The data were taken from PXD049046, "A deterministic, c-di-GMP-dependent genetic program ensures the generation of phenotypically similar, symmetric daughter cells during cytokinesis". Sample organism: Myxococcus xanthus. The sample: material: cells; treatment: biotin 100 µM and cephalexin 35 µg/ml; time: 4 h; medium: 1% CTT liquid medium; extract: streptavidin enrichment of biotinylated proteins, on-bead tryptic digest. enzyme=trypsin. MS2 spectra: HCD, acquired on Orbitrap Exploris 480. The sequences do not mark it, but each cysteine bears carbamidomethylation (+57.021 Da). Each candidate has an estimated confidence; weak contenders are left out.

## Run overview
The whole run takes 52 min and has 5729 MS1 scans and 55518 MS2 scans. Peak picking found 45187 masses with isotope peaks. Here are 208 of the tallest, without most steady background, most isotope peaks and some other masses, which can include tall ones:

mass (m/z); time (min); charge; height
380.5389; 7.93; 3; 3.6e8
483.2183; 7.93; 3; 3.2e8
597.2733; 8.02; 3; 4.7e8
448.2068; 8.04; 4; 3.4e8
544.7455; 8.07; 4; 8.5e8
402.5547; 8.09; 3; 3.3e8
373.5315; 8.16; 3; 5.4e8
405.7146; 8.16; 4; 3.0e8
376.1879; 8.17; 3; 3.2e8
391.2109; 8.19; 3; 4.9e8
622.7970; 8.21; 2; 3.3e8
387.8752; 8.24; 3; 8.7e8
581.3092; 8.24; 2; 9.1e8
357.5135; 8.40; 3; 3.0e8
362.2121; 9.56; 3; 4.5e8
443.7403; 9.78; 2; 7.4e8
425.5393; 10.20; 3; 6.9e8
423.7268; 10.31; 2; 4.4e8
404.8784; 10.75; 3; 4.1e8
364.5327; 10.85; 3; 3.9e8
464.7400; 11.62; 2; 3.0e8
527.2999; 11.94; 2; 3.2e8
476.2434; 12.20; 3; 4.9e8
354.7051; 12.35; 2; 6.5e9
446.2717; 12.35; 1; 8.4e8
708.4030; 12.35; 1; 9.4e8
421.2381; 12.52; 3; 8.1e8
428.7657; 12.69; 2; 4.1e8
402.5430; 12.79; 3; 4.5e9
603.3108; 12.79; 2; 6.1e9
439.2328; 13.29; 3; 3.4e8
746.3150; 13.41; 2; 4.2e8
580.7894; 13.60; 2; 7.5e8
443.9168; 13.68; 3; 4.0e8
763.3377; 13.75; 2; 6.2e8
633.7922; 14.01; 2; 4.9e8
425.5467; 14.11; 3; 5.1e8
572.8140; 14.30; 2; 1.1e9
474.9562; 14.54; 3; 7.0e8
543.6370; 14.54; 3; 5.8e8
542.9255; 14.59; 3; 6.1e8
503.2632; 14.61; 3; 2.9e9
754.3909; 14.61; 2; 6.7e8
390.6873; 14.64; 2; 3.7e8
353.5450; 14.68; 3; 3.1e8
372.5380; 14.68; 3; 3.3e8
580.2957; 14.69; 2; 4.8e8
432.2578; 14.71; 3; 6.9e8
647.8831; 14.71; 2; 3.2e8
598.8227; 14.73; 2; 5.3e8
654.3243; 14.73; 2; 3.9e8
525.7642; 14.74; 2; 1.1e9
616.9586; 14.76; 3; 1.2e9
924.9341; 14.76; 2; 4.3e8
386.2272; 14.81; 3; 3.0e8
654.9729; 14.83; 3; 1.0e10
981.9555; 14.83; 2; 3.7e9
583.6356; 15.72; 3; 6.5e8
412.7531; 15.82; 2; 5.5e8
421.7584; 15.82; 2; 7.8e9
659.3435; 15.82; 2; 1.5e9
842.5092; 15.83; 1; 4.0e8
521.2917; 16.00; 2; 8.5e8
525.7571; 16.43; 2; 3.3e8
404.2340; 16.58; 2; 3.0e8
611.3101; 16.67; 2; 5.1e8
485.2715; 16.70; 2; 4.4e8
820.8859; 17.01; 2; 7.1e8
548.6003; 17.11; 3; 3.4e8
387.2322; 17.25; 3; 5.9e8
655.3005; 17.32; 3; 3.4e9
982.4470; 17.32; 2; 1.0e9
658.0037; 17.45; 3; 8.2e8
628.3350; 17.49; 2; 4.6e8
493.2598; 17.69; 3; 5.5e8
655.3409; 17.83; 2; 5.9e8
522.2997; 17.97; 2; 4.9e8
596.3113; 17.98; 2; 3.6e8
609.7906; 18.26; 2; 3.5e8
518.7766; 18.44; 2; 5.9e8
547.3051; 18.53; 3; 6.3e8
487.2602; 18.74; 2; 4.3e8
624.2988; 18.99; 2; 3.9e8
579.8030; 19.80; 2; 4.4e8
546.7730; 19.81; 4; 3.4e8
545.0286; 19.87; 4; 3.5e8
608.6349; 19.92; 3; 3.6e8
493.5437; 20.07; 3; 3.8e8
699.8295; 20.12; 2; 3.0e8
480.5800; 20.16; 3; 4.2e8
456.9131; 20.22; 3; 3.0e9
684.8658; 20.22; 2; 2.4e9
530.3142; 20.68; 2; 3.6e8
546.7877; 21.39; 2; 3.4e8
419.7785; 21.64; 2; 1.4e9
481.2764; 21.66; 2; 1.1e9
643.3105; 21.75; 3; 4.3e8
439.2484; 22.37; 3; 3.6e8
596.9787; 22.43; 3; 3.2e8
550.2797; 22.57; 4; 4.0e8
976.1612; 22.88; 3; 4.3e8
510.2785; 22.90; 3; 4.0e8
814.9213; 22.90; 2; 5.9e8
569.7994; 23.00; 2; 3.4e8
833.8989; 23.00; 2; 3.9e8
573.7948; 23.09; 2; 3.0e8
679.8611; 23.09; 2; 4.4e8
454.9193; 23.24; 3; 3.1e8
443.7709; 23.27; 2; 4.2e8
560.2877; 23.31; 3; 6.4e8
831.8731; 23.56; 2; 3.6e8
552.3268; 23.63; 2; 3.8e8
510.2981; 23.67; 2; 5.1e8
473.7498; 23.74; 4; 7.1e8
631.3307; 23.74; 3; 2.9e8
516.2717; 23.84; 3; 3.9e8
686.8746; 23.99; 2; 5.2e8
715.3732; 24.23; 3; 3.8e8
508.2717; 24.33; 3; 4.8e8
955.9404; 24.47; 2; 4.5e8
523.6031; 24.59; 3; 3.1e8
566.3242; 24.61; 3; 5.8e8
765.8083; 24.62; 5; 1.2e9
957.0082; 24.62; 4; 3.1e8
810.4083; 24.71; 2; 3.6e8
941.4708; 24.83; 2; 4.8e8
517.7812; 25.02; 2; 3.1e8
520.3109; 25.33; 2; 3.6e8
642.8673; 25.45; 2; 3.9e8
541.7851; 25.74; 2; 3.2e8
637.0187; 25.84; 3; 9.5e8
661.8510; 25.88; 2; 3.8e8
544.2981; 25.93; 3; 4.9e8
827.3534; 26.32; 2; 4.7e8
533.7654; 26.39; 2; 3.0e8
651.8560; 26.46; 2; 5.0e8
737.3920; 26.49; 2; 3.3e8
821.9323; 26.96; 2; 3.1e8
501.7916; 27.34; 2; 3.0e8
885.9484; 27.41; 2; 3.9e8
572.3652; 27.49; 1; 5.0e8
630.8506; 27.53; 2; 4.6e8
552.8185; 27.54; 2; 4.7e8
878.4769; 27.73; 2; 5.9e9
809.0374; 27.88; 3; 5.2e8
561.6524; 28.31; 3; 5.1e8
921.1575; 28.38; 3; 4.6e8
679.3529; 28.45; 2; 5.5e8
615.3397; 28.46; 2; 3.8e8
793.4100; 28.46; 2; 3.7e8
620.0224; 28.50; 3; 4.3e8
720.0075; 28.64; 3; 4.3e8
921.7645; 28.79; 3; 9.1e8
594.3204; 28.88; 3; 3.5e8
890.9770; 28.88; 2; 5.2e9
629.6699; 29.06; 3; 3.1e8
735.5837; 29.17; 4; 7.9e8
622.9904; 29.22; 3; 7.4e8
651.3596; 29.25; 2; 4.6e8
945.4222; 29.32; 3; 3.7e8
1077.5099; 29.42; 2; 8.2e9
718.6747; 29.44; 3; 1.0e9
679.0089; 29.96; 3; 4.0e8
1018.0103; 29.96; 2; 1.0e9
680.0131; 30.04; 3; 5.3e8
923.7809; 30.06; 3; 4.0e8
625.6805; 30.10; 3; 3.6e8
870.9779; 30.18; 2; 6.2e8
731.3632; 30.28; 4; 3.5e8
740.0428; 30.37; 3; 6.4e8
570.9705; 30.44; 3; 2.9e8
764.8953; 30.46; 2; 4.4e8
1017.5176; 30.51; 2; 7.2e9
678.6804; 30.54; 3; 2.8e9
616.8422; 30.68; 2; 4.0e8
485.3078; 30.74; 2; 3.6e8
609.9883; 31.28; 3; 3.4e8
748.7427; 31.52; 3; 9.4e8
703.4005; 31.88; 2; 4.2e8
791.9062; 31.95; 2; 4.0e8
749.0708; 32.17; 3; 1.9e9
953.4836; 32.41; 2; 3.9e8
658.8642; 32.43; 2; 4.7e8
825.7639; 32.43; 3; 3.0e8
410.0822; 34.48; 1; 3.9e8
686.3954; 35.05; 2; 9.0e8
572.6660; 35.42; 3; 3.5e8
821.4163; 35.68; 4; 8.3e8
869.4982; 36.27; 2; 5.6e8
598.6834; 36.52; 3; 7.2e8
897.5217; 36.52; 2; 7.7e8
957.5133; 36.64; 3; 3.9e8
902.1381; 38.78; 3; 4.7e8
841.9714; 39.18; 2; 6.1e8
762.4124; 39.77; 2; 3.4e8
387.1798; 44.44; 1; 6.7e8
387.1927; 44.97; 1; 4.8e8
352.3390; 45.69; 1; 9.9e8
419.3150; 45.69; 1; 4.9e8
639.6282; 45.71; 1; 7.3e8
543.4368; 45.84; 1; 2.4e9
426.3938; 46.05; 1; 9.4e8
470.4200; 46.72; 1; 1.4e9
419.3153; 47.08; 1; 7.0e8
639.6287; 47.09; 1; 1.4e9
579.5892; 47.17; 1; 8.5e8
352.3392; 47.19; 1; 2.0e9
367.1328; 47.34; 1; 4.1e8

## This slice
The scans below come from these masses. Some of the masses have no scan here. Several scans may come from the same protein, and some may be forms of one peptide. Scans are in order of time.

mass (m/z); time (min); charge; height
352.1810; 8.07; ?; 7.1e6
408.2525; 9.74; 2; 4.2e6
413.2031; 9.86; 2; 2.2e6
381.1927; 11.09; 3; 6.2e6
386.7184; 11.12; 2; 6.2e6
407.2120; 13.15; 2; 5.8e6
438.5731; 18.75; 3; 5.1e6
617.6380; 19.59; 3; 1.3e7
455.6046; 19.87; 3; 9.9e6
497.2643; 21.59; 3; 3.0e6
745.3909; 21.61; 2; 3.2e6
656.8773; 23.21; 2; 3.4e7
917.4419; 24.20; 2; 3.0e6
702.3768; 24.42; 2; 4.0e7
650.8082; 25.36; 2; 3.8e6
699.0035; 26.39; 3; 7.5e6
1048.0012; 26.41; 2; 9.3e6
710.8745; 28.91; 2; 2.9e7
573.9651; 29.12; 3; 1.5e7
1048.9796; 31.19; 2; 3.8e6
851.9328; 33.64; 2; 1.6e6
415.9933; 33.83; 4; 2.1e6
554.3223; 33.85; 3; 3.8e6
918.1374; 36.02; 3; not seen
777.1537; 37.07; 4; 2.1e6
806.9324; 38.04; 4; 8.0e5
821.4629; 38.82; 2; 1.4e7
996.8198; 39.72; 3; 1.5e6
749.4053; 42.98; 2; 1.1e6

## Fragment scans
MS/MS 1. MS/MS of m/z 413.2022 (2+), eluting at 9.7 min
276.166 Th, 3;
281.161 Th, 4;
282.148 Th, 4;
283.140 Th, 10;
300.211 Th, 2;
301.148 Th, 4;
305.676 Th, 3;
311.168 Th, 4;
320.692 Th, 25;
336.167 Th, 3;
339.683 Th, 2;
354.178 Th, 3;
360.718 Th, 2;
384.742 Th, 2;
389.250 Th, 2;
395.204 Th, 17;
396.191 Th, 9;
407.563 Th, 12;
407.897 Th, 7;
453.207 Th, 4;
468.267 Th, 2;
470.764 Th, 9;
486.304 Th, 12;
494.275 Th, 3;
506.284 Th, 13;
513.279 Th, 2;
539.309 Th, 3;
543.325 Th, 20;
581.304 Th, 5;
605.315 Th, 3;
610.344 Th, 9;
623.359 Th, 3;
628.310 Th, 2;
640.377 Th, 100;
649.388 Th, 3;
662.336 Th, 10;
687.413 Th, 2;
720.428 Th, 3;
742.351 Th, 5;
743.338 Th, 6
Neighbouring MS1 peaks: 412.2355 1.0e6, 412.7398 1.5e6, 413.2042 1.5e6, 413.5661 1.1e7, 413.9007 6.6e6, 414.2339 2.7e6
Peaks accounted for: y5 = 605.315, y6 = 662.336
Best match: YGEELSK
How sure: strong
Could also be: -
Protein: Ribosomal protein uS12 methylthiotransferase RimO (rimO, Q1DC90)
Probably co-isolated: QVADGKPGPITR/3 at m/z 413.57, with y2 = 276.166, y3 = 389.250, y4 = 486.304, y5 = 543.325, y6 = 640.377

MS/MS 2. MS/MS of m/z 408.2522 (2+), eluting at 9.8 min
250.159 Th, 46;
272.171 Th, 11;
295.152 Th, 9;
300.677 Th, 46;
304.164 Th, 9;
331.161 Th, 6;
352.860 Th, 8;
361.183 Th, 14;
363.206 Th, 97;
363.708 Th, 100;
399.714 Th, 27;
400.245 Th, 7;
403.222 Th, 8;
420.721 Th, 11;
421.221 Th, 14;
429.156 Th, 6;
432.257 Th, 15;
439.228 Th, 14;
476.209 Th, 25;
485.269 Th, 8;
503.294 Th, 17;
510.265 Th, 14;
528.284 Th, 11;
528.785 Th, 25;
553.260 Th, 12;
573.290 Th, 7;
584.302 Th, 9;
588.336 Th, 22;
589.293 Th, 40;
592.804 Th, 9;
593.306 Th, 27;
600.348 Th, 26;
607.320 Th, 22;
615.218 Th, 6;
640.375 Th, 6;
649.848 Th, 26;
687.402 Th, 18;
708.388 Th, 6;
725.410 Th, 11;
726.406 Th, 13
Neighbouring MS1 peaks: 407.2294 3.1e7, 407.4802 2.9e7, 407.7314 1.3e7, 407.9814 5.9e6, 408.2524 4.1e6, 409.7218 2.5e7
Peaks accounted for: y6 = 588.336, y7 = 687.402
Best match: KVDVAGVK
How sure: strong
Could also be: -
Protein: Large ribosomal subunit protein uL10 (rplJ, Q1D7U5)
Probably co-isolated: GHSM[Oxidation]ADPATYR/3 at m/z 407.85, with b4 = 429.156, y3 = 439.228, y4 = 510.265, y5 = 607.320, b6 = 615.218

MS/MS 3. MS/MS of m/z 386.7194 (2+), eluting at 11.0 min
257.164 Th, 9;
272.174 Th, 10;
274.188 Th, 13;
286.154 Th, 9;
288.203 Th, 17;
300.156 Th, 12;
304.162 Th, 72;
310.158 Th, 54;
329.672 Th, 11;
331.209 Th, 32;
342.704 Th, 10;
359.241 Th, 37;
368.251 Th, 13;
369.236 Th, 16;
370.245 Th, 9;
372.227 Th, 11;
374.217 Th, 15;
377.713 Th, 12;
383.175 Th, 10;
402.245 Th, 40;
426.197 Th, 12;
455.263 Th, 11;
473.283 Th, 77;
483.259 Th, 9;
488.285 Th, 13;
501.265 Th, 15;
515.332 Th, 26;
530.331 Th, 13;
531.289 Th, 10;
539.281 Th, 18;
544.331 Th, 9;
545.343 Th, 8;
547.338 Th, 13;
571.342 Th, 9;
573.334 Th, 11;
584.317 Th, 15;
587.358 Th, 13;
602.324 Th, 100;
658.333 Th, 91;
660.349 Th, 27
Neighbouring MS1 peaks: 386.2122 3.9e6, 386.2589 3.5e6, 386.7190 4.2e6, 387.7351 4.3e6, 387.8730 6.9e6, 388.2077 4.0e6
Peaks accounted for: y2-NH3 = 257.164, y2 = 274.188, b3 = 300.156, y3 = 331.209, precursor-H2O++ = 377.713, y4 = 402.245, y5 = 473.283, y6-H2O = 584.317, y6 = 602.324
Best match: GLEAAGVR
How sure: very strong
Could also be: -
Protein: 2,3,4,5-tetrahydropyridine-2,6-dicarboxylate N-succinyltransferase (BHS09_34000, A0AAE6KVJ8)

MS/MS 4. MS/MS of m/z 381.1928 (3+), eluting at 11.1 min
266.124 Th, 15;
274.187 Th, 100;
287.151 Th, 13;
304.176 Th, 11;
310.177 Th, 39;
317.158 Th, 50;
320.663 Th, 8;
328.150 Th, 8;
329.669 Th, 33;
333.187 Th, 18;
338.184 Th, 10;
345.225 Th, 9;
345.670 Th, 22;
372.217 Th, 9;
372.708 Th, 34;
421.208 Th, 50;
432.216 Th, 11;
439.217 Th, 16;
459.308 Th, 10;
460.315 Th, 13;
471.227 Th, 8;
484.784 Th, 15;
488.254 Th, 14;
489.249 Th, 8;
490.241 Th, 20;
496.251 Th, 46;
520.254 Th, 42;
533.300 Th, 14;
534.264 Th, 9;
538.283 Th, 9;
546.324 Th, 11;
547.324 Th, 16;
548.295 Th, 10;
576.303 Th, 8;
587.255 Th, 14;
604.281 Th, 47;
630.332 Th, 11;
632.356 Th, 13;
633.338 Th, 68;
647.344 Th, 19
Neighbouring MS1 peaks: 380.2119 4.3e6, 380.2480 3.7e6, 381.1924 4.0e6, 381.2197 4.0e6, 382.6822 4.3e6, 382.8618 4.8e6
Peaks accounted for: b2-NH3 = 287.151, b2 = 304.176, y2 = 310.177, y3-H2O = 421.208, y3 = 439.217, b4 = 490.241, y4 = 538.283, b5-NH3 = 587.255, b5 = 604.281
Best match: FREGNVEYK
How sure: very strong
Could also be: -
Protein: Large ribosomal subunit protein uL10 (rplJ, Q1D7U5)

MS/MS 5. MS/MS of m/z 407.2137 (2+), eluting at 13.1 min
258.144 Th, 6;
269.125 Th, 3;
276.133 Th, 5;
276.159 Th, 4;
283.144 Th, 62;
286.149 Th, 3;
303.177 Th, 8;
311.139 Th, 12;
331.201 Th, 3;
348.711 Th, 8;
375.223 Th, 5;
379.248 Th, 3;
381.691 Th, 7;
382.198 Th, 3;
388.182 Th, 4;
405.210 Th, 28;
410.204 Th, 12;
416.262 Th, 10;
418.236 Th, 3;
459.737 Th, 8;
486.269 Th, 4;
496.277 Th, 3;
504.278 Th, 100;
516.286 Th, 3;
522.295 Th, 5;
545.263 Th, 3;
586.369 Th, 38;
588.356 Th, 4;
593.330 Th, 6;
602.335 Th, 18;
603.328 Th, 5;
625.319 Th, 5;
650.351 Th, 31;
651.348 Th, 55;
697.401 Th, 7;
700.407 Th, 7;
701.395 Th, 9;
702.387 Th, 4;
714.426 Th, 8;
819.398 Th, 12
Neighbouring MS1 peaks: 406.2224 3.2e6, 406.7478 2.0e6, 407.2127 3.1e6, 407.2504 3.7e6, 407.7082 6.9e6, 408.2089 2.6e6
Peaks accounted for: y2-H2O = 258.144, internal GAF = 276.133, y2 = 276.159, y3 = 375.223, y4-H2O = 504.278, y4 = 522.295, y5 = 593.330, y6 = 650.351
Best match: YGAFVEK
How sure: strong
Could also be: -
Protein: 2,3,4,5-tetrahydropyridine-2,6-dicarboxylate N-succinyltransferase (BHS09_34000, A0AAE6KVJ8)

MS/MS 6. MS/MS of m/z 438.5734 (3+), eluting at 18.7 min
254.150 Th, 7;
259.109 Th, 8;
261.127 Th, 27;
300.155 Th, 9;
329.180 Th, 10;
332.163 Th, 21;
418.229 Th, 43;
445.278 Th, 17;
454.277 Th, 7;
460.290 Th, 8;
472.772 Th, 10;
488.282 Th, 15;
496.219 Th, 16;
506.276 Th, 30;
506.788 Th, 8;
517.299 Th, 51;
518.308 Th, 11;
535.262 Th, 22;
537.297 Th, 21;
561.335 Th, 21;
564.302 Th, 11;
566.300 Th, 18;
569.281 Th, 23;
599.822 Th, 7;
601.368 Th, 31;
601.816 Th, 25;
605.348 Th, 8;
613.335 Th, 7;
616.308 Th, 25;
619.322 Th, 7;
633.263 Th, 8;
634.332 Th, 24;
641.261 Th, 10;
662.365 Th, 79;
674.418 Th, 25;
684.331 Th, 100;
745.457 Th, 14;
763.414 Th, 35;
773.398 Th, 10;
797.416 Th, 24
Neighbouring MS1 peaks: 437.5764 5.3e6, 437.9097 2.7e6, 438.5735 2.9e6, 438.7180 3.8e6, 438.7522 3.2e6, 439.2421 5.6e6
Peaks accounted for: internal VAE = 300.155, y3-H2O = 329.180, y4 = 418.229, b4 = 454.277, y5 = 517.299, b6 = 684.331, b7 = 797.416
Best match: SRPIDDIVAEAK
How sure: strong
Could also be: -
Protein: Ribosomal protein uS12 methylthiotransferase RimO (rimO, Q1DC90)

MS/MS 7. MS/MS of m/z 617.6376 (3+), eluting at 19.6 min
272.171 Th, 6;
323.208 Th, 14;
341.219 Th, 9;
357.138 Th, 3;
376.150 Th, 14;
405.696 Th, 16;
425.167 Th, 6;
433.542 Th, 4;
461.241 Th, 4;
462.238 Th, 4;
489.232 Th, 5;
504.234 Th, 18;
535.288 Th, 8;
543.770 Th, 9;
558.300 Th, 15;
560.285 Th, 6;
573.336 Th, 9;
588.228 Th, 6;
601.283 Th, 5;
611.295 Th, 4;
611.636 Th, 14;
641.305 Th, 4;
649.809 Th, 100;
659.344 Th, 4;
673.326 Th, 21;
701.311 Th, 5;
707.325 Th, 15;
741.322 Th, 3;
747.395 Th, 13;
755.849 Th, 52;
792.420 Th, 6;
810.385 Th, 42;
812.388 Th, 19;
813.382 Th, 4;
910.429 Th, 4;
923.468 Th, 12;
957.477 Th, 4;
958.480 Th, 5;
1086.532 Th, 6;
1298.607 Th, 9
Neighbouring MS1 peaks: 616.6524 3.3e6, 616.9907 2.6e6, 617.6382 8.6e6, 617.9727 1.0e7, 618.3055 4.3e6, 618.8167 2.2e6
Peaks accounted for: y2 = 272.171, b3-H2O = 323.208, b3 = 341.219, internal PDY = 376.150, y7++ = 405.696, internal PDPD = 425.167, y8++ = 462.238, internal PDYI = 489.232, y13+++ = 504.234, b5-H2O = 535.288, y9++ = 543.770, y5 = 558.300, internal PDPDY = 588.228, y10++ = 601.283, precursor-H2O+++ = 611.636, y11++ = 649.809, y6 = 673.326, internal PDPDYI = 701.311, y12++ = 707.325, internal PDYIHD = 741.322, y13++ = 755.849, y7 = 810.385, y14++ = 812.388, b8-H2O = 910.429, y8 = 923.468, y9 = 1086.532, y11 = 1298.607
Best match: QVIPDPDYIHDANTPR
How sure: very strong
Could also be: -
Protein: Ribosomal protein uS12 methylthiotransferase RimO (rimO, Q1DC90)

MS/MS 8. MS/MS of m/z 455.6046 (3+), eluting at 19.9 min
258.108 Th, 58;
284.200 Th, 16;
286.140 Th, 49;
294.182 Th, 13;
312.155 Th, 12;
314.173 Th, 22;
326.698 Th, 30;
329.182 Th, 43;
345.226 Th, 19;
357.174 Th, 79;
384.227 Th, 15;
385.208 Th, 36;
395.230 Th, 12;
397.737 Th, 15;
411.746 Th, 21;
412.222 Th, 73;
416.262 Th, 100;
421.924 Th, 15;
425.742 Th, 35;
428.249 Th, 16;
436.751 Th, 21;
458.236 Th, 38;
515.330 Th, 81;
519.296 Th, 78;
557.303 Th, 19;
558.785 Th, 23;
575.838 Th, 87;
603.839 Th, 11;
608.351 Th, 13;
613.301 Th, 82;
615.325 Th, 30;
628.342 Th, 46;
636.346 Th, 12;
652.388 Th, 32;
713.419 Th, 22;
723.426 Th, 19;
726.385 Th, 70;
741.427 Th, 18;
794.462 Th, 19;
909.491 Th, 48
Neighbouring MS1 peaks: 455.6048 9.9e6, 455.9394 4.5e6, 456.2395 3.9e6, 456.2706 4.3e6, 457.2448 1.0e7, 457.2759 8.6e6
Peaks accounted for: internal DAA = 258.108, y6++ = 326.698, y3 = 345.226, y11+++ = 384.227, y8++ = 397.737, y4 = 416.262, y12+++ = 421.924, b8++ = 425.742, internal LKDA = 428.249, y5 = 515.330, y10++ = 519.296, y11++ = 575.838, y6 = 652.388, b7 = 713.419, y7 = 723.426, y8 = 794.462, y9 = 909.491
Best match: TLLKDAAHVAAVR
How sure: very strong
Could also be: -
Protein: 2,3,4,5-tetrahydropyridine-2,6-dicarboxylate N-succinyltransferase (BHS09_34000, A0AAE6KVJ8)
Probably co-isolated: SPISMTFK/2 at m/z 455.74, with y2 = 294.182, b4 = 385.208, y3 = 395.230, y5 = 613.301, y6 = 726.385

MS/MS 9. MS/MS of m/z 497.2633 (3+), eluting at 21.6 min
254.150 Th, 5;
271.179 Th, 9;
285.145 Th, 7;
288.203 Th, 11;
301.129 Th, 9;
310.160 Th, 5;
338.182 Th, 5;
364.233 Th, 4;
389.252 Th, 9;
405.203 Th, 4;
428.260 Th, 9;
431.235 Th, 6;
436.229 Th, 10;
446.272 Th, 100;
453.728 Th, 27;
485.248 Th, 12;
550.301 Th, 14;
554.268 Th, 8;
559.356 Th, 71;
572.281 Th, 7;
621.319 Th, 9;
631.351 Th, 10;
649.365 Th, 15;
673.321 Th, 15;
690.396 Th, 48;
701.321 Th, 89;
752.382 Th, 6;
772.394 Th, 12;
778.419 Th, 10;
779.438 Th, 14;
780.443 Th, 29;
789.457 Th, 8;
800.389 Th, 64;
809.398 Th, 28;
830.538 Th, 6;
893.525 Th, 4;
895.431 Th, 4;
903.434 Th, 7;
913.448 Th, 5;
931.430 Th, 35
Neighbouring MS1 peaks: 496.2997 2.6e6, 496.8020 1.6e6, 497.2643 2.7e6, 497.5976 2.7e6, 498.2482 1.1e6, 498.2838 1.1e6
Peaks accounted for: y2-NH3 = 271.179, y2 = 288.203, y3 = 389.252, y4-H2O = 428.260, y4 = 446.272, b4 = 485.248, b5-H2O = 554.268, y5 = 559.356, b5 = 572.281, a6 = 673.321, y6 = 690.396, b6 = 701.321, a7 = 772.394, y7 = 789.457, b7 = 800.389, a8 = 903.434, b8 = 931.430
Best match: NRVDSEVMLGTLR
How sure: very strong
Could also be: -
Protein: Ribosomal protein uS12 methylthiotransferase RimO (rimO, Q1DC90)

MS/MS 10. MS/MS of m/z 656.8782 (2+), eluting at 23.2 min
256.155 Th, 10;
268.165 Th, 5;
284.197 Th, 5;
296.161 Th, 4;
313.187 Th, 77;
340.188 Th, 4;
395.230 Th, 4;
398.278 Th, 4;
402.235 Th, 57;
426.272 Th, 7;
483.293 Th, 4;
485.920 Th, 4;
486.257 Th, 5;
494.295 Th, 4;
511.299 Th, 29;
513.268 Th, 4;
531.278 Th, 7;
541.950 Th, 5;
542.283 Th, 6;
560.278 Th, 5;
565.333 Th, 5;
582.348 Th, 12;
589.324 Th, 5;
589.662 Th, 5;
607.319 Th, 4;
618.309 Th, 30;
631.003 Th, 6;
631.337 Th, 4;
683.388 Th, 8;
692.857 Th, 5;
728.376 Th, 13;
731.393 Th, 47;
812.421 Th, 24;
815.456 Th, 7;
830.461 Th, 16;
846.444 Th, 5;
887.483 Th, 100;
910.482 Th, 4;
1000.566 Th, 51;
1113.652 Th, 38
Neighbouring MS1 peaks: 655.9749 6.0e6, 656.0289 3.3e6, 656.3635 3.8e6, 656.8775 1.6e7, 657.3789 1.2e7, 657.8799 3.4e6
Peaks accounted for: internal LLG = 284.197, b3-NH3 = 296.161, b3 = 313.187, a4 = 398.278, y4 = 402.235, b4 = 426.272, b5 = 483.293, y5-H2O = 513.268, y5 = 531.278, b6-NH3 = 565.333, y6 = 618.309, y7 = 731.393, y8 = 830.461, y9 = 887.483, y10 = 1000.566, y11 = 1113.652
Best match: AQLLGVISEPASK
How sure: very strong
Could also be: -
Protein: Large ribosomal subunit protein uL10 (rplJ, Q1D7U5)

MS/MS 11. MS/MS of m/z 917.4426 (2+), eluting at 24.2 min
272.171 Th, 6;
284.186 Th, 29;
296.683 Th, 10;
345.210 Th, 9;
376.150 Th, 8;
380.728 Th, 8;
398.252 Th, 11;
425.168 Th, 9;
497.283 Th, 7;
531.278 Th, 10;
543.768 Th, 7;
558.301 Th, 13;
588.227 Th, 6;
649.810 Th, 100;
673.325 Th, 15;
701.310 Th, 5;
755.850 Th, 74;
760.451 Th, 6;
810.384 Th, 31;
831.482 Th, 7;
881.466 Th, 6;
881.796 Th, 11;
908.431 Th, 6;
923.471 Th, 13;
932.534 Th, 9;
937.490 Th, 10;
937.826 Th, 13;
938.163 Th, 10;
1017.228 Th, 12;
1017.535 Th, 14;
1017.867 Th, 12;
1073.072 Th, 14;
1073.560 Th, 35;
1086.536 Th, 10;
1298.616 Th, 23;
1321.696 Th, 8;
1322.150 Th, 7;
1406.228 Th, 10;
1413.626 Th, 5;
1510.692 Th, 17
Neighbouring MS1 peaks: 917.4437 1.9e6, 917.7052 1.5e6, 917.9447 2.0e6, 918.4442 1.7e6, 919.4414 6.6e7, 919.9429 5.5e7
Relative to scan 7, this peptide measures about 17.02 Da lighter. Recurring here: that scan's y6, y7, y8, y9, y9++, y11, y11++ and y13++.
Peaks accounted for: y2 = 272.171, internal PDY = 376.150, internal PDPD = 425.168, y9++ = 543.768, y5 = 558.301, internal PDPDY = 588.227, y11++ = 649.810, y6 = 673.325, internal PDPDYI = 701.310, y13++ = 755.850, y7 = 810.384, precursor-H2O++ = 908.431, y8 = 923.471, y9 = 1086.536, y11 = 1298.616, y12 = 1413.626, y13 = 1510.692
Best match: [Gln->pyro-Glu]-QVIPDPDYIHDANTPR
How sure: very strong
Could also be: -
Protein: Ribosomal protein uS12 methylthiotransferase RimO (rimO, Q1DC90)

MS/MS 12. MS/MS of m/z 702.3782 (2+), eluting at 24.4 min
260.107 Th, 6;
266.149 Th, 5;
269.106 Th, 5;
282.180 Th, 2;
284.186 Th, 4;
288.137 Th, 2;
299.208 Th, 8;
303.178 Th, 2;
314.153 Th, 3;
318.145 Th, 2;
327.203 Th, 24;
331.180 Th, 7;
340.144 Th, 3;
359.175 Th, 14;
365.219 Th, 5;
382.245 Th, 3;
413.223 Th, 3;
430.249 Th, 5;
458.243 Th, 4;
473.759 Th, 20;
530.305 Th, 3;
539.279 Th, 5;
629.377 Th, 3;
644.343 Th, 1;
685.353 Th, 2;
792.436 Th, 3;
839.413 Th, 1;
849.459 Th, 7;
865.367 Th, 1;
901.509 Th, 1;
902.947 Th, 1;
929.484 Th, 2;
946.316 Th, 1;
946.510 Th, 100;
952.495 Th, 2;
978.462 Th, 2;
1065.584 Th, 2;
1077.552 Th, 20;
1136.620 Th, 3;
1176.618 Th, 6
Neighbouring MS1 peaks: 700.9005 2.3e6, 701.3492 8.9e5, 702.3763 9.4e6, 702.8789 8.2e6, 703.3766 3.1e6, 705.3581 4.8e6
Peaks accounted for: a4 = 299.208, y3 = 303.178, internal PGY = 318.145, b4 = 327.203, a5 = 430.249, b5 = 458.243, y9++ = 473.759, y5 = 530.305, y10++ = 539.279, y6 = 629.377, internal PGYVNI = 644.343, y7 = 792.436, y8 = 849.459, y9-NH3 = 929.484, y9 = 946.510, y10 = 1077.552, y11 = 1176.618
Best match: GAVVMPGYVNIGAR
How sure: very strong
Could also be: -
Protein: 2,3,4,5-tetrahydropyridine-2,6-dicarboxylate N-succinyltransferase (BHS09_34000, A0AAE6KVJ8)
Probably co-isolated: MHALIVYDDLSK/2 at m/z 702.86, with b2 = 269.106, b3 = 340.144, y7 = 839.413, y8 = 952.495, y9 = 1065.584, y10 = 1136.620

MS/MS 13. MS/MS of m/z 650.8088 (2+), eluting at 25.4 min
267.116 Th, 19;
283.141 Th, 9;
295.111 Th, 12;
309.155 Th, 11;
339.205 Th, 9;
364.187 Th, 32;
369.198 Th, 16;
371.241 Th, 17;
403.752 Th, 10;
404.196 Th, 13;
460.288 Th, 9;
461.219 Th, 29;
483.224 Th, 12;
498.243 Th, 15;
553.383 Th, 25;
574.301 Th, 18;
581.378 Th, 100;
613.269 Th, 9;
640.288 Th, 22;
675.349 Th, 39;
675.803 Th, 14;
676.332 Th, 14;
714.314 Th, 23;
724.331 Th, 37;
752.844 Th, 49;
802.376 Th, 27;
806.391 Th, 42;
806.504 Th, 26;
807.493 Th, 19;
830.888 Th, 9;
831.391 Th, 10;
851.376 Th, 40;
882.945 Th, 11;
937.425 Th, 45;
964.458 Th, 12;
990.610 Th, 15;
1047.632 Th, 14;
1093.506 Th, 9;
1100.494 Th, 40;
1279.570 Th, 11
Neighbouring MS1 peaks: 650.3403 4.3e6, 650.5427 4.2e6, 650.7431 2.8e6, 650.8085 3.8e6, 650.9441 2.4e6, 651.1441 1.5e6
Peaks accounted for: b3 = 364.187, y3 = 404.196, y4 = 461.219, y5 = 574.301, y6 = 675.349, y7 = 806.391, y8 = 937.425, y9 = 1100.494
Best match: SLYMMTLGCPK
How sure: very strong
Could also be: -
Protein: Ribosomal protein uS12 methylthiotransferase RimO (rimO, Q1DC90)
Probably co-isolated: RLTPLPQLAGPQTATVVGPAGEEIHTDEHGR/5 at m/z 650.34, with y3 = 369.198, b3 = 371.241, y4 = 498.243, b5 = 581.378, y5 = 613.269, y6 = 714.314, y7 = 851.376, y8 = 964.458, b9 = 990.610, b10 = 1047.632, y9 = 1093.506, y11 = 1279.570

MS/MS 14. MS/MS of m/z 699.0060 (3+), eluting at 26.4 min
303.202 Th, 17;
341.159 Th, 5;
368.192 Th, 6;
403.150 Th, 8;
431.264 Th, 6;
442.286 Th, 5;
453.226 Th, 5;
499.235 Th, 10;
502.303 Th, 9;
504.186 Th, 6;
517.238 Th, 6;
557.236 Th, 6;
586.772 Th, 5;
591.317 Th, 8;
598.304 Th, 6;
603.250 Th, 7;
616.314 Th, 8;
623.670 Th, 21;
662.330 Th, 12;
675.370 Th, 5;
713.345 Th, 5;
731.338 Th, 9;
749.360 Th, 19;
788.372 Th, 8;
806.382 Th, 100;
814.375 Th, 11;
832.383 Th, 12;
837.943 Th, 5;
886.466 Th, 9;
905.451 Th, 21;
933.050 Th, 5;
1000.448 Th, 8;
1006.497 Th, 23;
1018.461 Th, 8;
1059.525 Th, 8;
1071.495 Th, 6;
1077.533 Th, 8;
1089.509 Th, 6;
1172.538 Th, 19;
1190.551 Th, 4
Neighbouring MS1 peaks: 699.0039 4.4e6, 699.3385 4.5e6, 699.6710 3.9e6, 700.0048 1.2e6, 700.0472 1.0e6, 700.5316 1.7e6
Peaks accounted for: y3 = 303.202, b5-H2O = 368.192, y4 = 431.264, y9++ = 453.226, b6-H2O = 499.235, y5 = 502.303, b6 = 517.238, b7-H2O = 598.304, b7 = 616.314, y6 = 662.330, b8 = 731.338, y7 = 749.360, y8-H2O = 788.372, y8 = 806.382, b9-H2O = 814.375, b9 = 832.383, y9 = 905.451, b10-H2O = 1000.448, y10 = 1006.497, b10 = 1018.461, y11-H2O = 1059.525, b11-H2O = 1071.495, y11 = 1077.533, b11 = 1089.509, b12-H2O = 1172.538, b12 = 1190.551
Best match: VGAGTMVDTWATVGSCAQVGK
How sure: very strong
Could also be: -
Protein: 2,3,4,5-tetrahydropyridine-2,6-dicarboxylate N-succinyltransferase (BHS09_34000, A0AAE6KVJ8)

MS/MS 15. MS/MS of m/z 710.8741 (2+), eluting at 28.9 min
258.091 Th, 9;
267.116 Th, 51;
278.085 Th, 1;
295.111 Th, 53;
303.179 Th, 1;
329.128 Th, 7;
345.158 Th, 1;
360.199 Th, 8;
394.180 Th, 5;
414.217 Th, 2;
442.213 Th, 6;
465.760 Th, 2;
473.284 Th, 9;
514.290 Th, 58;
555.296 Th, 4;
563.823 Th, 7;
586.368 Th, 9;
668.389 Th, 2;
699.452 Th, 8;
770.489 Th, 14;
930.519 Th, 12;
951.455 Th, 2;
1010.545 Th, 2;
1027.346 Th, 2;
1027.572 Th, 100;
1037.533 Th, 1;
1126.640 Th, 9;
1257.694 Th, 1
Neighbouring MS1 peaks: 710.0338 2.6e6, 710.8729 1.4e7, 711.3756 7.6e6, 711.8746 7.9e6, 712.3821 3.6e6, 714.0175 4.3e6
Peaks accounted for: internal PC = 258.091, a2 = 267.116, b2 = 295.111, y2 = 303.179, internal PCA = 329.128, internal CAL = 345.158, y3 = 360.199, b3 = 394.180, internal PCAL = 442.213, y8++ = 465.760, y4 = 473.284, y9++ = 514.290, internal PCALI = 555.296, y10++ = 563.823, y5 = 586.368, y6 = 699.452, y7 = 770.489, y8 = 930.519, y9-NH3 = 1010.545, y9 = 1027.572, y10 = 1126.640
Best match: YMVPCALIIGQR
How sure: very strong
Could also be: -
Protein: 2,3,4,5-tetrahydropyridine-2,6-dicarboxylate N-succinyltransferase (BHS09_34000, A0AAE6KVJ8)

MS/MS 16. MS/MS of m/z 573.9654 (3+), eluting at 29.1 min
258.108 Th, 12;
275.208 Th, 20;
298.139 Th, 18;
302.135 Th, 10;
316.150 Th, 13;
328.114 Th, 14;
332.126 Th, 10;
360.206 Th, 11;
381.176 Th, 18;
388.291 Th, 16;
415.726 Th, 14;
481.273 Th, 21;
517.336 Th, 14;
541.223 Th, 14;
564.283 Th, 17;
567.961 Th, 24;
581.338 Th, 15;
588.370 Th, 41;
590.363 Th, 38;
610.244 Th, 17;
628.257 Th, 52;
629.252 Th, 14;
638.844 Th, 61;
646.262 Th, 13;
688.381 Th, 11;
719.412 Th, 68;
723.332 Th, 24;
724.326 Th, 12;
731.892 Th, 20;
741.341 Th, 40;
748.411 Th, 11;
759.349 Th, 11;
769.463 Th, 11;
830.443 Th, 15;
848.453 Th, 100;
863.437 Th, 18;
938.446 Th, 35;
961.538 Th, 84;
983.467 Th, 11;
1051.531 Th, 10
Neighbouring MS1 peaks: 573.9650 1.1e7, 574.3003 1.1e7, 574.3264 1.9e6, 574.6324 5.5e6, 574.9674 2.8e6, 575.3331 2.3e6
Peaks accounted for: b2 = 258.108, y2 = 275.208, internal ESV-H2O = 298.139, internal SVD = 302.135, internal ESV = 316.150, b3-NH3 = 328.114, internal EMA = 332.126, y6++ = 360.206, y3 = 388.291, y7-H2O++ = 415.726, y8++ = 481.273, y4 = 517.336, b5-H2O = 541.223, precursor-H2O+++ = 567.961, y5 = 588.370, b6-H2O = 628.257, y11++ = 638.844, b6 = 646.262, y12++ = 688.381, y6 = 719.412, y13++ = 731.892, b7-H2O = 741.341, b7 = 759.349, y7-H2O = 830.443, y7 = 848.453, y8 = 961.538, b9-H2O = 983.467
Best match: QESVDSILEMAELKK
How sure: very strong
Could also be: -
Protein: Ribosomal protein uS12 methylthiotransferase RimO (rimO, Q1DC90)

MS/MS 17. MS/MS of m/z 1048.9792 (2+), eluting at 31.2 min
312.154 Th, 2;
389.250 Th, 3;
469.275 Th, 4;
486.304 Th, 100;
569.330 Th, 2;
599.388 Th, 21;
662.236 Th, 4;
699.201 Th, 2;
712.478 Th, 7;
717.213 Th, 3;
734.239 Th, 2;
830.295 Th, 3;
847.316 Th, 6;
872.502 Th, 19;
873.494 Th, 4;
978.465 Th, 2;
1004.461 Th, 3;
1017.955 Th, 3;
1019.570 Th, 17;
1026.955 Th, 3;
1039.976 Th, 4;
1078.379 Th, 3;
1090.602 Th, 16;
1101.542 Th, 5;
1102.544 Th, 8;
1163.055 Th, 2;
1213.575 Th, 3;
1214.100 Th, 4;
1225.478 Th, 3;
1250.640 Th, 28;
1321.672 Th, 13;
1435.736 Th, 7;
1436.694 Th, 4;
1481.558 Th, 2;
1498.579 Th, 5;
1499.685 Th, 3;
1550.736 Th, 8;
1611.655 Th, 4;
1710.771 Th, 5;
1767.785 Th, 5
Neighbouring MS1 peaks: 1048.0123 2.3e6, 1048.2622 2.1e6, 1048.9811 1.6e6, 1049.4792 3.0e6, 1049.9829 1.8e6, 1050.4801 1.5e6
Peaks accounted for: b3-H2O = 312.154, y3 = 389.250, y4-NH3 = 469.275, y4 = 486.304, y5 = 599.388, b6 = 662.236, y6 = 712.478, b8-NH3 = 830.295, b8 = 847.316, y7 = 872.502, y8 = 1019.570, precursor-H2O++ = 1039.976, b10 = 1078.379, y9 = 1090.602, b11 = 1225.478, y10 = 1250.640, y11 = 1321.672, y12 = 1435.736, b13-NH3 = 1481.558, b13 = 1498.579, y13 = 1550.736, b14 = 1611.655, y14 = 1710.771, y15 = 1767.785
Best match: ISEGCDNACAFCIIPTLR
How sure: very strong
Could also be: -
Protein: Ribosomal protein uS12 methylthiotransferase RimO (rimO, Q1DC90)

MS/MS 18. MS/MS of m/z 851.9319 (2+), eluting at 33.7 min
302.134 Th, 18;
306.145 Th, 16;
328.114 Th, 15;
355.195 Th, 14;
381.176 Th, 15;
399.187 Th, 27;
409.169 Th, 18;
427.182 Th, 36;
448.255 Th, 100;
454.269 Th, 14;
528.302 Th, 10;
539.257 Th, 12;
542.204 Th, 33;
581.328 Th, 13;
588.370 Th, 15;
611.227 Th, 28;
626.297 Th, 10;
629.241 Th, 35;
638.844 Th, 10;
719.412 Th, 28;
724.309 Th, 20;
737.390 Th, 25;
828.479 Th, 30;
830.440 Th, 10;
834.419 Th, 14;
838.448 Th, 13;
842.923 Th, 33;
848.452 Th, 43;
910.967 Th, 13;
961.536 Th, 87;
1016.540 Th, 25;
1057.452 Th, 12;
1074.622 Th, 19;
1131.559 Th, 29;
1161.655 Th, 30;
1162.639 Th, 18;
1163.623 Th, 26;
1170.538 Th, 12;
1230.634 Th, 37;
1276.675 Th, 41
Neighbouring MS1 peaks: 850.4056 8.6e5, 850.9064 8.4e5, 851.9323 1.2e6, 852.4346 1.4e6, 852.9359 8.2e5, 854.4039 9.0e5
Against scan 16, this peptide measures about 17.03 Da lighter. Shared peaks include that scan's y5, y6, y7, y8 and y11++. Shifted by that mass: that scan's b6 to 629.241.
Peaks accounted for: internal SVD = 302.134, b3 = 328.114, a4 = 399.187, b4-H2O = 409.169, b4 = 427.182, b5 = 542.204, y10++ = 581.328, y5 = 588.370, b6-H2O = 611.227, b6 = 629.241, y11++ = 638.844, y6 = 719.412, b7-H2O = 724.309, y7-H2O = 830.440, precursor-H2O++ = 842.923, y7 = 848.452, y8 = 961.536, y9 = 1074.622, y10 = 1161.655, y11 = 1276.675
Best match: [Gln->pyro-Glu]-QESVDSILEMAELKK
How sure: very strong
Could also be: -
Protein: Ribosomal protein uS12 methylthiotransferase RimO (rimO, Q1DC90)

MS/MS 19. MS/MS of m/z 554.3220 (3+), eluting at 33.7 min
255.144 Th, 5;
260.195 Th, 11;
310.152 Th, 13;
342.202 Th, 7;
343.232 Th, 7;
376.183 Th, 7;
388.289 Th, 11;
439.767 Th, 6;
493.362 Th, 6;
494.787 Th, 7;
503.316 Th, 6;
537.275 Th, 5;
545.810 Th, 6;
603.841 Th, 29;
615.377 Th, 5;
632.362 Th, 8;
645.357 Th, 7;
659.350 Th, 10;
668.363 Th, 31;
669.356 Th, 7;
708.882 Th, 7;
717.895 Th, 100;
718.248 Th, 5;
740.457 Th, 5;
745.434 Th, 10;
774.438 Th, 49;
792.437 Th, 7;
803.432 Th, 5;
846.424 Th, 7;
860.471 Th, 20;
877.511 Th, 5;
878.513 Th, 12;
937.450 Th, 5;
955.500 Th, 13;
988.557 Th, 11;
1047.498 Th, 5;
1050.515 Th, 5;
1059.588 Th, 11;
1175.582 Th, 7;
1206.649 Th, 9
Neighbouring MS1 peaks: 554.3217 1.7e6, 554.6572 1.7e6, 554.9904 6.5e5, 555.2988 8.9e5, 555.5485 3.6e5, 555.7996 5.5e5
Peaks accounted for: y2 = 260.195, internal LVE = 342.202, internal VEF = 376.183, y3 = 388.289, y8++ = 494.787, y4 = 503.316, y10++ = 603.841, y5 = 632.362, y11-H2O++ = 659.350, y11++ = 668.363, y12-H2O++ = 708.882, y12++ = 717.895, y6 = 745.434, y13++ = 774.438, y7 = 860.471, y8 = 988.557, y9 = 1059.588, y10 = 1206.649
Best match: ILVEFAKDIEDKIK
How sure: very strong
Could also be: -
Protein: Large ribosomal subunit protein uL10 (rplJ, Q1D7U5)

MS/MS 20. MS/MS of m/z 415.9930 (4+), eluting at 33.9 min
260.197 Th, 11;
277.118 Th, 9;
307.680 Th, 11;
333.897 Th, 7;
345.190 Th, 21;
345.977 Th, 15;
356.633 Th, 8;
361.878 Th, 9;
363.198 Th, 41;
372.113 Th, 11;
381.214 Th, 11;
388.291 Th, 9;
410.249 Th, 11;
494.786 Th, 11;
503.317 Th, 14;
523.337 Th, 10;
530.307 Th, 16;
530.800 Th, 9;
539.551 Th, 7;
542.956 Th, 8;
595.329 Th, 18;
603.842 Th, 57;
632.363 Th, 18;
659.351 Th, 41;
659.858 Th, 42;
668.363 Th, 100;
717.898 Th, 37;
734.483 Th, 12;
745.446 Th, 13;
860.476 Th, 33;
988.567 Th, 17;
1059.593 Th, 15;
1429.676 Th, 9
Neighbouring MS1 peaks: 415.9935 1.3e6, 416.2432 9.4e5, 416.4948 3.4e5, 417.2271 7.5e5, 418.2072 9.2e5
Same neutral mass as scan 19, at another charge and at about the same time. The peaks in common include that scan's y6, y7, y8, y8++, y9, y10++, y11++ and y12++.
Peaks accounted for: y2 = 260.197, internal EF = 277.118, y5-H2O++ = 307.680, y3 = 388.291, y8++ = 494.786, y4 = 503.317, y9++ = 530.307, y10-NH3++ = 595.329, y10++ = 603.842, y5 = 632.363, y11-H2O++ = 659.351, y11-NH3++ = 659.858, y11++ = 668.363, y12++ = 717.898, y6 = 745.446, y7 = 860.476, y8 = 988.567, y9 = 1059.593
Best match: ILVEFAKDIEDKIK
How sure: very strong
Could also be: -
Protein: Large ribosomal subunit protein uL10 (rplJ, Q1D7U5)

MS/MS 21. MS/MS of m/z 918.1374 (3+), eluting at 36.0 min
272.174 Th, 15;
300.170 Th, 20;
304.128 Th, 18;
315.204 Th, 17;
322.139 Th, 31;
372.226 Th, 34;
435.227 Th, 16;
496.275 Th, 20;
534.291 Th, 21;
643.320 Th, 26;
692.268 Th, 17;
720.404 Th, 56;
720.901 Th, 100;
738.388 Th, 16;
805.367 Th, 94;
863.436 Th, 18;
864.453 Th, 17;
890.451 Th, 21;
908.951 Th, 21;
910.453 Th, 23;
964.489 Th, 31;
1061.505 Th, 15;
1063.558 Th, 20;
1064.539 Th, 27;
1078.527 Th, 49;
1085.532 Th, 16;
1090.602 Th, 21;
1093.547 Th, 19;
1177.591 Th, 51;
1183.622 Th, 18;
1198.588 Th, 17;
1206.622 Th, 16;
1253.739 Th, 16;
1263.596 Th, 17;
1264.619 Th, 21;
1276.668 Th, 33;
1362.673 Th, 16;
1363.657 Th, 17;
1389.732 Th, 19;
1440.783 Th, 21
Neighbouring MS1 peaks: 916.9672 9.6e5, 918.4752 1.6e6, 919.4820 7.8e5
Peaks accounted for: b3-H2O = 304.128, y3 = 315.204, b3 = 322.139, y4 = 372.226, b4 = 435.227, b5 = 534.291, y8 = 863.436, y9 = 964.489, y10-NH3 = 1061.505, y10 = 1078.527, y11 = 1177.591, y23-H2O++ = 1206.622, b12 = 1263.596, y12 = 1276.668, b13 = 1362.673, y13 = 1389.732
Best match: GYTLVQEASDAQVIVVNTCAFIGPAK with an M+1 precursor
How sure: strong
Could also be: -
Protein: Ribosomal protein uS12 methylthiotransferase RimO (rimO, Q1DC90)

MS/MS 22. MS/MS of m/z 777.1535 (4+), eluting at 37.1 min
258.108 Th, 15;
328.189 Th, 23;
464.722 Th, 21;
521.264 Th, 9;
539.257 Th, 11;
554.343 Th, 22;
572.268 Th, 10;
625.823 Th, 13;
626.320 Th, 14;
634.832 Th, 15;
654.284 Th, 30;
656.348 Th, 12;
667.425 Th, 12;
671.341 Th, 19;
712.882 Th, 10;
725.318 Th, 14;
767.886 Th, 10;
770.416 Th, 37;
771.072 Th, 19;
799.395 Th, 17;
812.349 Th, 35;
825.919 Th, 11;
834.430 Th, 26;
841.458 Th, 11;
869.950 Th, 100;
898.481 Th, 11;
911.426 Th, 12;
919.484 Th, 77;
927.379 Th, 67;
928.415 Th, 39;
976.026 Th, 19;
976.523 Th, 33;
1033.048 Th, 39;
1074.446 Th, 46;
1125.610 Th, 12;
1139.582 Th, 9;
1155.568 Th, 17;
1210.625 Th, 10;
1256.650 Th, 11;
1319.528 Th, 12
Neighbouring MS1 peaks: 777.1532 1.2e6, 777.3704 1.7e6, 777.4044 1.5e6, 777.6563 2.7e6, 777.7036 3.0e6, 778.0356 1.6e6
Peaks accounted for: internal QE = 258.108, y5 = 554.343, b6 = 572.268, y12++ = 656.348, y6 = 667.425, b7 = 671.341, y13++ = 712.882, b8 = 799.395, y15-NH3++ = 825.919, y15++ = 834.430, y16++ = 869.950, y17++ = 919.484, y18++ = 976.026, y9 = 976.523, y19++ = 1033.048, b11 = 1155.568, y11 = 1210.625
Best match: QLADSGVQELNLVAQDLTAYGHDLPGRPK
How sure: very strong
Could also be: -
Protein: Ribosomal protein uS12 methylthiotransferase RimO (rimO, Q1DC90)
Probably co-isolated: LVDISLEAGLNMFDSADNYSR/3 at m/z 777.37, with b3 = 328.189, y4 = 539.257, y5 = 654.284, y6 = 725.318, y7 = 812.349, y8 = 927.379, y9 = 1074.446, b11 = 1125.610, b12 = 1256.650, y11 = 1319.528

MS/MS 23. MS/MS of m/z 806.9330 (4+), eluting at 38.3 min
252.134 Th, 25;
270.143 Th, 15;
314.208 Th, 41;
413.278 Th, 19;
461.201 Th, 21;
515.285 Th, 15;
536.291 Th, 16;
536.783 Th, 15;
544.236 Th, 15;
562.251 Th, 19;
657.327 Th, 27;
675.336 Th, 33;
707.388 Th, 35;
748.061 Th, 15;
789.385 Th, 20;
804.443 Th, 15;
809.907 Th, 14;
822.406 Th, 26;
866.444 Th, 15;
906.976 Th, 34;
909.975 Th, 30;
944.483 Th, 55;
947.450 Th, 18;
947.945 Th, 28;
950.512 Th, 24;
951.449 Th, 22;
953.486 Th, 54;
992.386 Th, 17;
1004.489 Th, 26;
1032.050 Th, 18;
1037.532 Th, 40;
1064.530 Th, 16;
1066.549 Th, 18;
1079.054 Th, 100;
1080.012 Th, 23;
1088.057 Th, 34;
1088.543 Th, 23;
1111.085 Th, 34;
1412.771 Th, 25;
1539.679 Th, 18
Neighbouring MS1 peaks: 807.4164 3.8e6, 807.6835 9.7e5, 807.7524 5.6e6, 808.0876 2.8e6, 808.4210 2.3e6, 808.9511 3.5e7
Peaks accounted for: b12++ = 536.291, y7 = 707.388, y8 = 822.406, y18++ = 906.976, y9 = 951.449, y10 = 1064.530, b15 = 1412.771
Best match: HVHLSGGVGLGGVLEPPSASPVIIEDGAFLGSR
How sure: weak
Could also be: -
Protein: 2,3,4,5-tetrahydropyridine-2,6-dicarboxylate N-succinyltransferase (BHS09_34000, A0AAE6KVJ8), if the peptide is right

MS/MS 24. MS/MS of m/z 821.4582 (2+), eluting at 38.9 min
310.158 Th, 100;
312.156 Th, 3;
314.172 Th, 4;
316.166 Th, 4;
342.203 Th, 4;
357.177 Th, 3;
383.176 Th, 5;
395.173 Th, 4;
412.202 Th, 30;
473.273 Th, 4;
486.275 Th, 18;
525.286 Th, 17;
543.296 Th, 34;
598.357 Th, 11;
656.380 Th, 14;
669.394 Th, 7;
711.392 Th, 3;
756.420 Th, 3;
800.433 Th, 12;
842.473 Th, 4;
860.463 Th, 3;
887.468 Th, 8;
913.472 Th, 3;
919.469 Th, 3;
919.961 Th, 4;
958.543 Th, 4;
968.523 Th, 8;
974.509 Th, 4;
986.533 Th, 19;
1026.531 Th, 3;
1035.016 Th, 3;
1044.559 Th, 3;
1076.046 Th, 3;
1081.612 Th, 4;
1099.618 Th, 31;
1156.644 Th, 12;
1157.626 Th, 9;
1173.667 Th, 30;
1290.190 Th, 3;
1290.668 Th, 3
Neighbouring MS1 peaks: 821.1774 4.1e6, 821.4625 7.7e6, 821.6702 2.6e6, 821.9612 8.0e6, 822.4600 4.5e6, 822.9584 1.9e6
Peaks accounted for: nothing assigned
Best match: not identified

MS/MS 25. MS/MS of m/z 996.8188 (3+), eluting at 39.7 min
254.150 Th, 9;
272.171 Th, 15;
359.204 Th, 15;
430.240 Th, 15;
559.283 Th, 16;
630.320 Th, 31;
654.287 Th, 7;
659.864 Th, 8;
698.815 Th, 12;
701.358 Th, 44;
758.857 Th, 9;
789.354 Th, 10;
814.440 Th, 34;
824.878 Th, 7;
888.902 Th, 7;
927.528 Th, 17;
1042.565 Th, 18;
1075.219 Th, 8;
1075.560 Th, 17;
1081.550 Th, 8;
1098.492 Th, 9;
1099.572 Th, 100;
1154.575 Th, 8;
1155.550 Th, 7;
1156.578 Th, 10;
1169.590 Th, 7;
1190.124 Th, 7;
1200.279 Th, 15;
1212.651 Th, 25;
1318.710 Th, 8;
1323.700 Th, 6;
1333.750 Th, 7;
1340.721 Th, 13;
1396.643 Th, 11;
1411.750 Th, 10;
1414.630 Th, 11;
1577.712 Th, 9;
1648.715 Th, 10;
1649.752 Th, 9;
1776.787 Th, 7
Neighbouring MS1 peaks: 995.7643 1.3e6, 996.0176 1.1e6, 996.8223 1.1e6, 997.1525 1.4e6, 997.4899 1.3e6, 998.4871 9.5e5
Peaks accounted for: y2 = 272.171, y3 = 359.204, y4 = 430.240, y5 = 559.283, y6 = 630.320, b13-H2O++ = 698.815, y7 = 701.358, b14++ = 789.354, y8 = 814.440, b15++ = 824.878, b16++ = 888.902, y9 = 927.528, y10 = 1042.565, y11-H2O = 1081.550, b9 = 1098.492, y11 = 1099.572, y12 = 1212.651, y13-NH3 = 1323.700, y13 = 1340.721, y14 = 1411.750, b13 = 1414.630, b14 = 1577.712, b15 = 1648.715, b16 = 1776.787
Best match: EMPEVDHFLGTSAYAQIGDLLAAEASPR
How sure: very strong
Could also be: -
Protein: Ribosomal protein uS12 methylthiotransferase RimO (rimO, Q1DC90)

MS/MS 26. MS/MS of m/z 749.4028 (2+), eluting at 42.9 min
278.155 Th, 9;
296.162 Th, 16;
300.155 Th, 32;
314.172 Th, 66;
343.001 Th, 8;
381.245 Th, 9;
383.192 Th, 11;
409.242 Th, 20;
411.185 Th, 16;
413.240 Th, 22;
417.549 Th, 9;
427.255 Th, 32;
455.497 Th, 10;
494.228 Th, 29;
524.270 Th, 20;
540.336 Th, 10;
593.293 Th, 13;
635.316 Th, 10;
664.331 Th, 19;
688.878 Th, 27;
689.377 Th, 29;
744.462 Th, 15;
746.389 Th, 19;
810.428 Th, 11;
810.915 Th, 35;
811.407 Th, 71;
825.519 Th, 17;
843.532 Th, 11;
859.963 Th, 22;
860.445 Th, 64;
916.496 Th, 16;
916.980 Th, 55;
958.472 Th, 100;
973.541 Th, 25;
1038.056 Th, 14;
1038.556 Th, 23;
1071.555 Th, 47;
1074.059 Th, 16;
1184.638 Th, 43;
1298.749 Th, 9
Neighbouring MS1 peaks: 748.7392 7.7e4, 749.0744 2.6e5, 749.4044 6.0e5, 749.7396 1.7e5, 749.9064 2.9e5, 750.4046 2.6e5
Peaks accounted for: y2 = 278.155, b3-H2O = 296.162, b3 = 314.172, b4-H2O = 409.242, b4 = 427.255, y4 = 494.228, b5 = 540.336, y5 = 593.293, y6 = 664.331, y7 = 811.407, y8 = 958.472, y9 = 1071.555, y10 = 1184.638
Best match: EAILLFFAVSEMK
How sure: very strong
Could also be: -
Protein: 2,3,4,5-tetrahydropyridine-2,6-dicarboxylate N-succinyltransferase (BHS09_34000, A0AAE6KVJ8)

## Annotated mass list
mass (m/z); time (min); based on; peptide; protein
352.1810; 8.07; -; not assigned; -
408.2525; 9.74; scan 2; KVDVAGVK; rplJ
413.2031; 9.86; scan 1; YGEELSK; rimO
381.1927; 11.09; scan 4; FREGNVEYK; rplJ
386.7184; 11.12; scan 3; GLEAAGVR; 2,3,4,5-tetrahydropyridine-2,6-dicarboxylate N-succinyltransferase (A0AAE6KVJ8)
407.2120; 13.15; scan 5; YGAFVEK; 2,3,4,5-tetrahydropyridine-2,6-dicarboxylate N-succinyltransferase (A0AAE6KVJ8)
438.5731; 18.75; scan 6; SRPIDDIVAEAK; rimO
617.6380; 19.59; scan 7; QVIPDPDYIHDANTPR; rimO
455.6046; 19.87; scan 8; TLLKDAAHVAAVR; 2,3,4,5-tetrahydropyridine-2,6-dicarboxylate N-succinyltransferase (A0AAE6KVJ8)
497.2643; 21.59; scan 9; NRVDSEVMLGTLR; rimO
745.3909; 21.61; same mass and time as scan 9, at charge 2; NRVDSEVMLGTLR; rimO
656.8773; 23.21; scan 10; AQLLGVISEPASK; rplJ
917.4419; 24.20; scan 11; [Gln->pyro-Glu]-QVIPDPDYIHDANTPR; rimO
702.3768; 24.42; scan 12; GAVVMPGYVNIGAR; 2,3,4,5-tetrahydropyridine-2,6-dicarboxylate N-succinyltransferase (A0AAE6KVJ8)
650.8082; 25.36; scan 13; SLYMMTLGCPK; rimO
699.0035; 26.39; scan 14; VGAGTMVDTWATVGSCAQVGK; 2,3,4,5-tetrahydropyridine-2,6-dicarboxylate N-succinyltransferase (A0AAE6KVJ8)
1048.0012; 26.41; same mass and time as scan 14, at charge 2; VGAGTMVDTWATVGSCAQVGK; 2,3,4,5-tetrahydropyridine-2,6-dicarboxylate N-succinyltransferase (A0AAE6KVJ8)
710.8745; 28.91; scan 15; YMVPCALIIGQR; 2,3,4,5-tetrahydropyridine-2,6-dicarboxylate N-succinyltransferase (A0AAE6KVJ8)
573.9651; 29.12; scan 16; QESVDSILEMAELKK; rimO
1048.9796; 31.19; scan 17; ISEGCDNACAFCIIPTLR; rimO
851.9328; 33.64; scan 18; [Gln->pyro-Glu]-QESVDSILEMAELKK; rimO
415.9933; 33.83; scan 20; ILVEFAKDIEDKIK; rplJ
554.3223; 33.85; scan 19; ILVEFAKDIEDKIK; rplJ
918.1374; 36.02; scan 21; GYTLVQEASDAQVIVVNTCAFIGPAK with an M+1 precursor; rimO
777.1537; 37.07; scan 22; QLADSGVQELNLVAQDLTAYGHDLPGRPK; rimO
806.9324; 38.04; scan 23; HVHLSGGVGLGGVLEPPSASPVIIEDGAFLGSR (uncertain); 2,3,4,5-tetrahydropyridine-2,6-dicarboxylate N-succinyltransferase (A0AAE6KVJ8), if the peptide is right
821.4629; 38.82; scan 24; not assigned; -
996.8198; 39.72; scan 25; EMPEVDHFLGTSAYAQIGDLLAAEASPR; rimO
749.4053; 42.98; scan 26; EAILLFFAVSEMK; 2,3,4,5-tetrahydropyridine-2,6-dicarboxylate N-succinyltransferase (A0AAE6KVJ8)

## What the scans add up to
- Scans 1, 6, 7, 9, 11, 13, 16, 17, 18, 21, 22 and 25: 10 peptides of Ribosomal protein uS12 methylthiotransferase RimO (rimO, Q1DC90). These scans cover residues 8-31, 34-74, 91-141, 154-171 and 176-216 of its 476 residues.
- Scans 2, 4, 10, 19 and 20: 4 peptides of Large ribosomal subunit protein uL10 (rplJ, Q1D7U5). These scans cover residues 43-51, 93-106, 116-123 and 136-148 of its 173 residues.
- Scans 3, 5, 8, 12, 14, 15 and 26: 7 peptides of 2,3,4,5-tetrahydropyridine-2,6-dicarboxylate N-succinyltransferase (BHS09_34000, A0AAE6KVJ8). These scans cover residues 19-31, 60-72, 90-97, 106-147 and 242-253 of its 274 residues. Scan 23 may belong here too.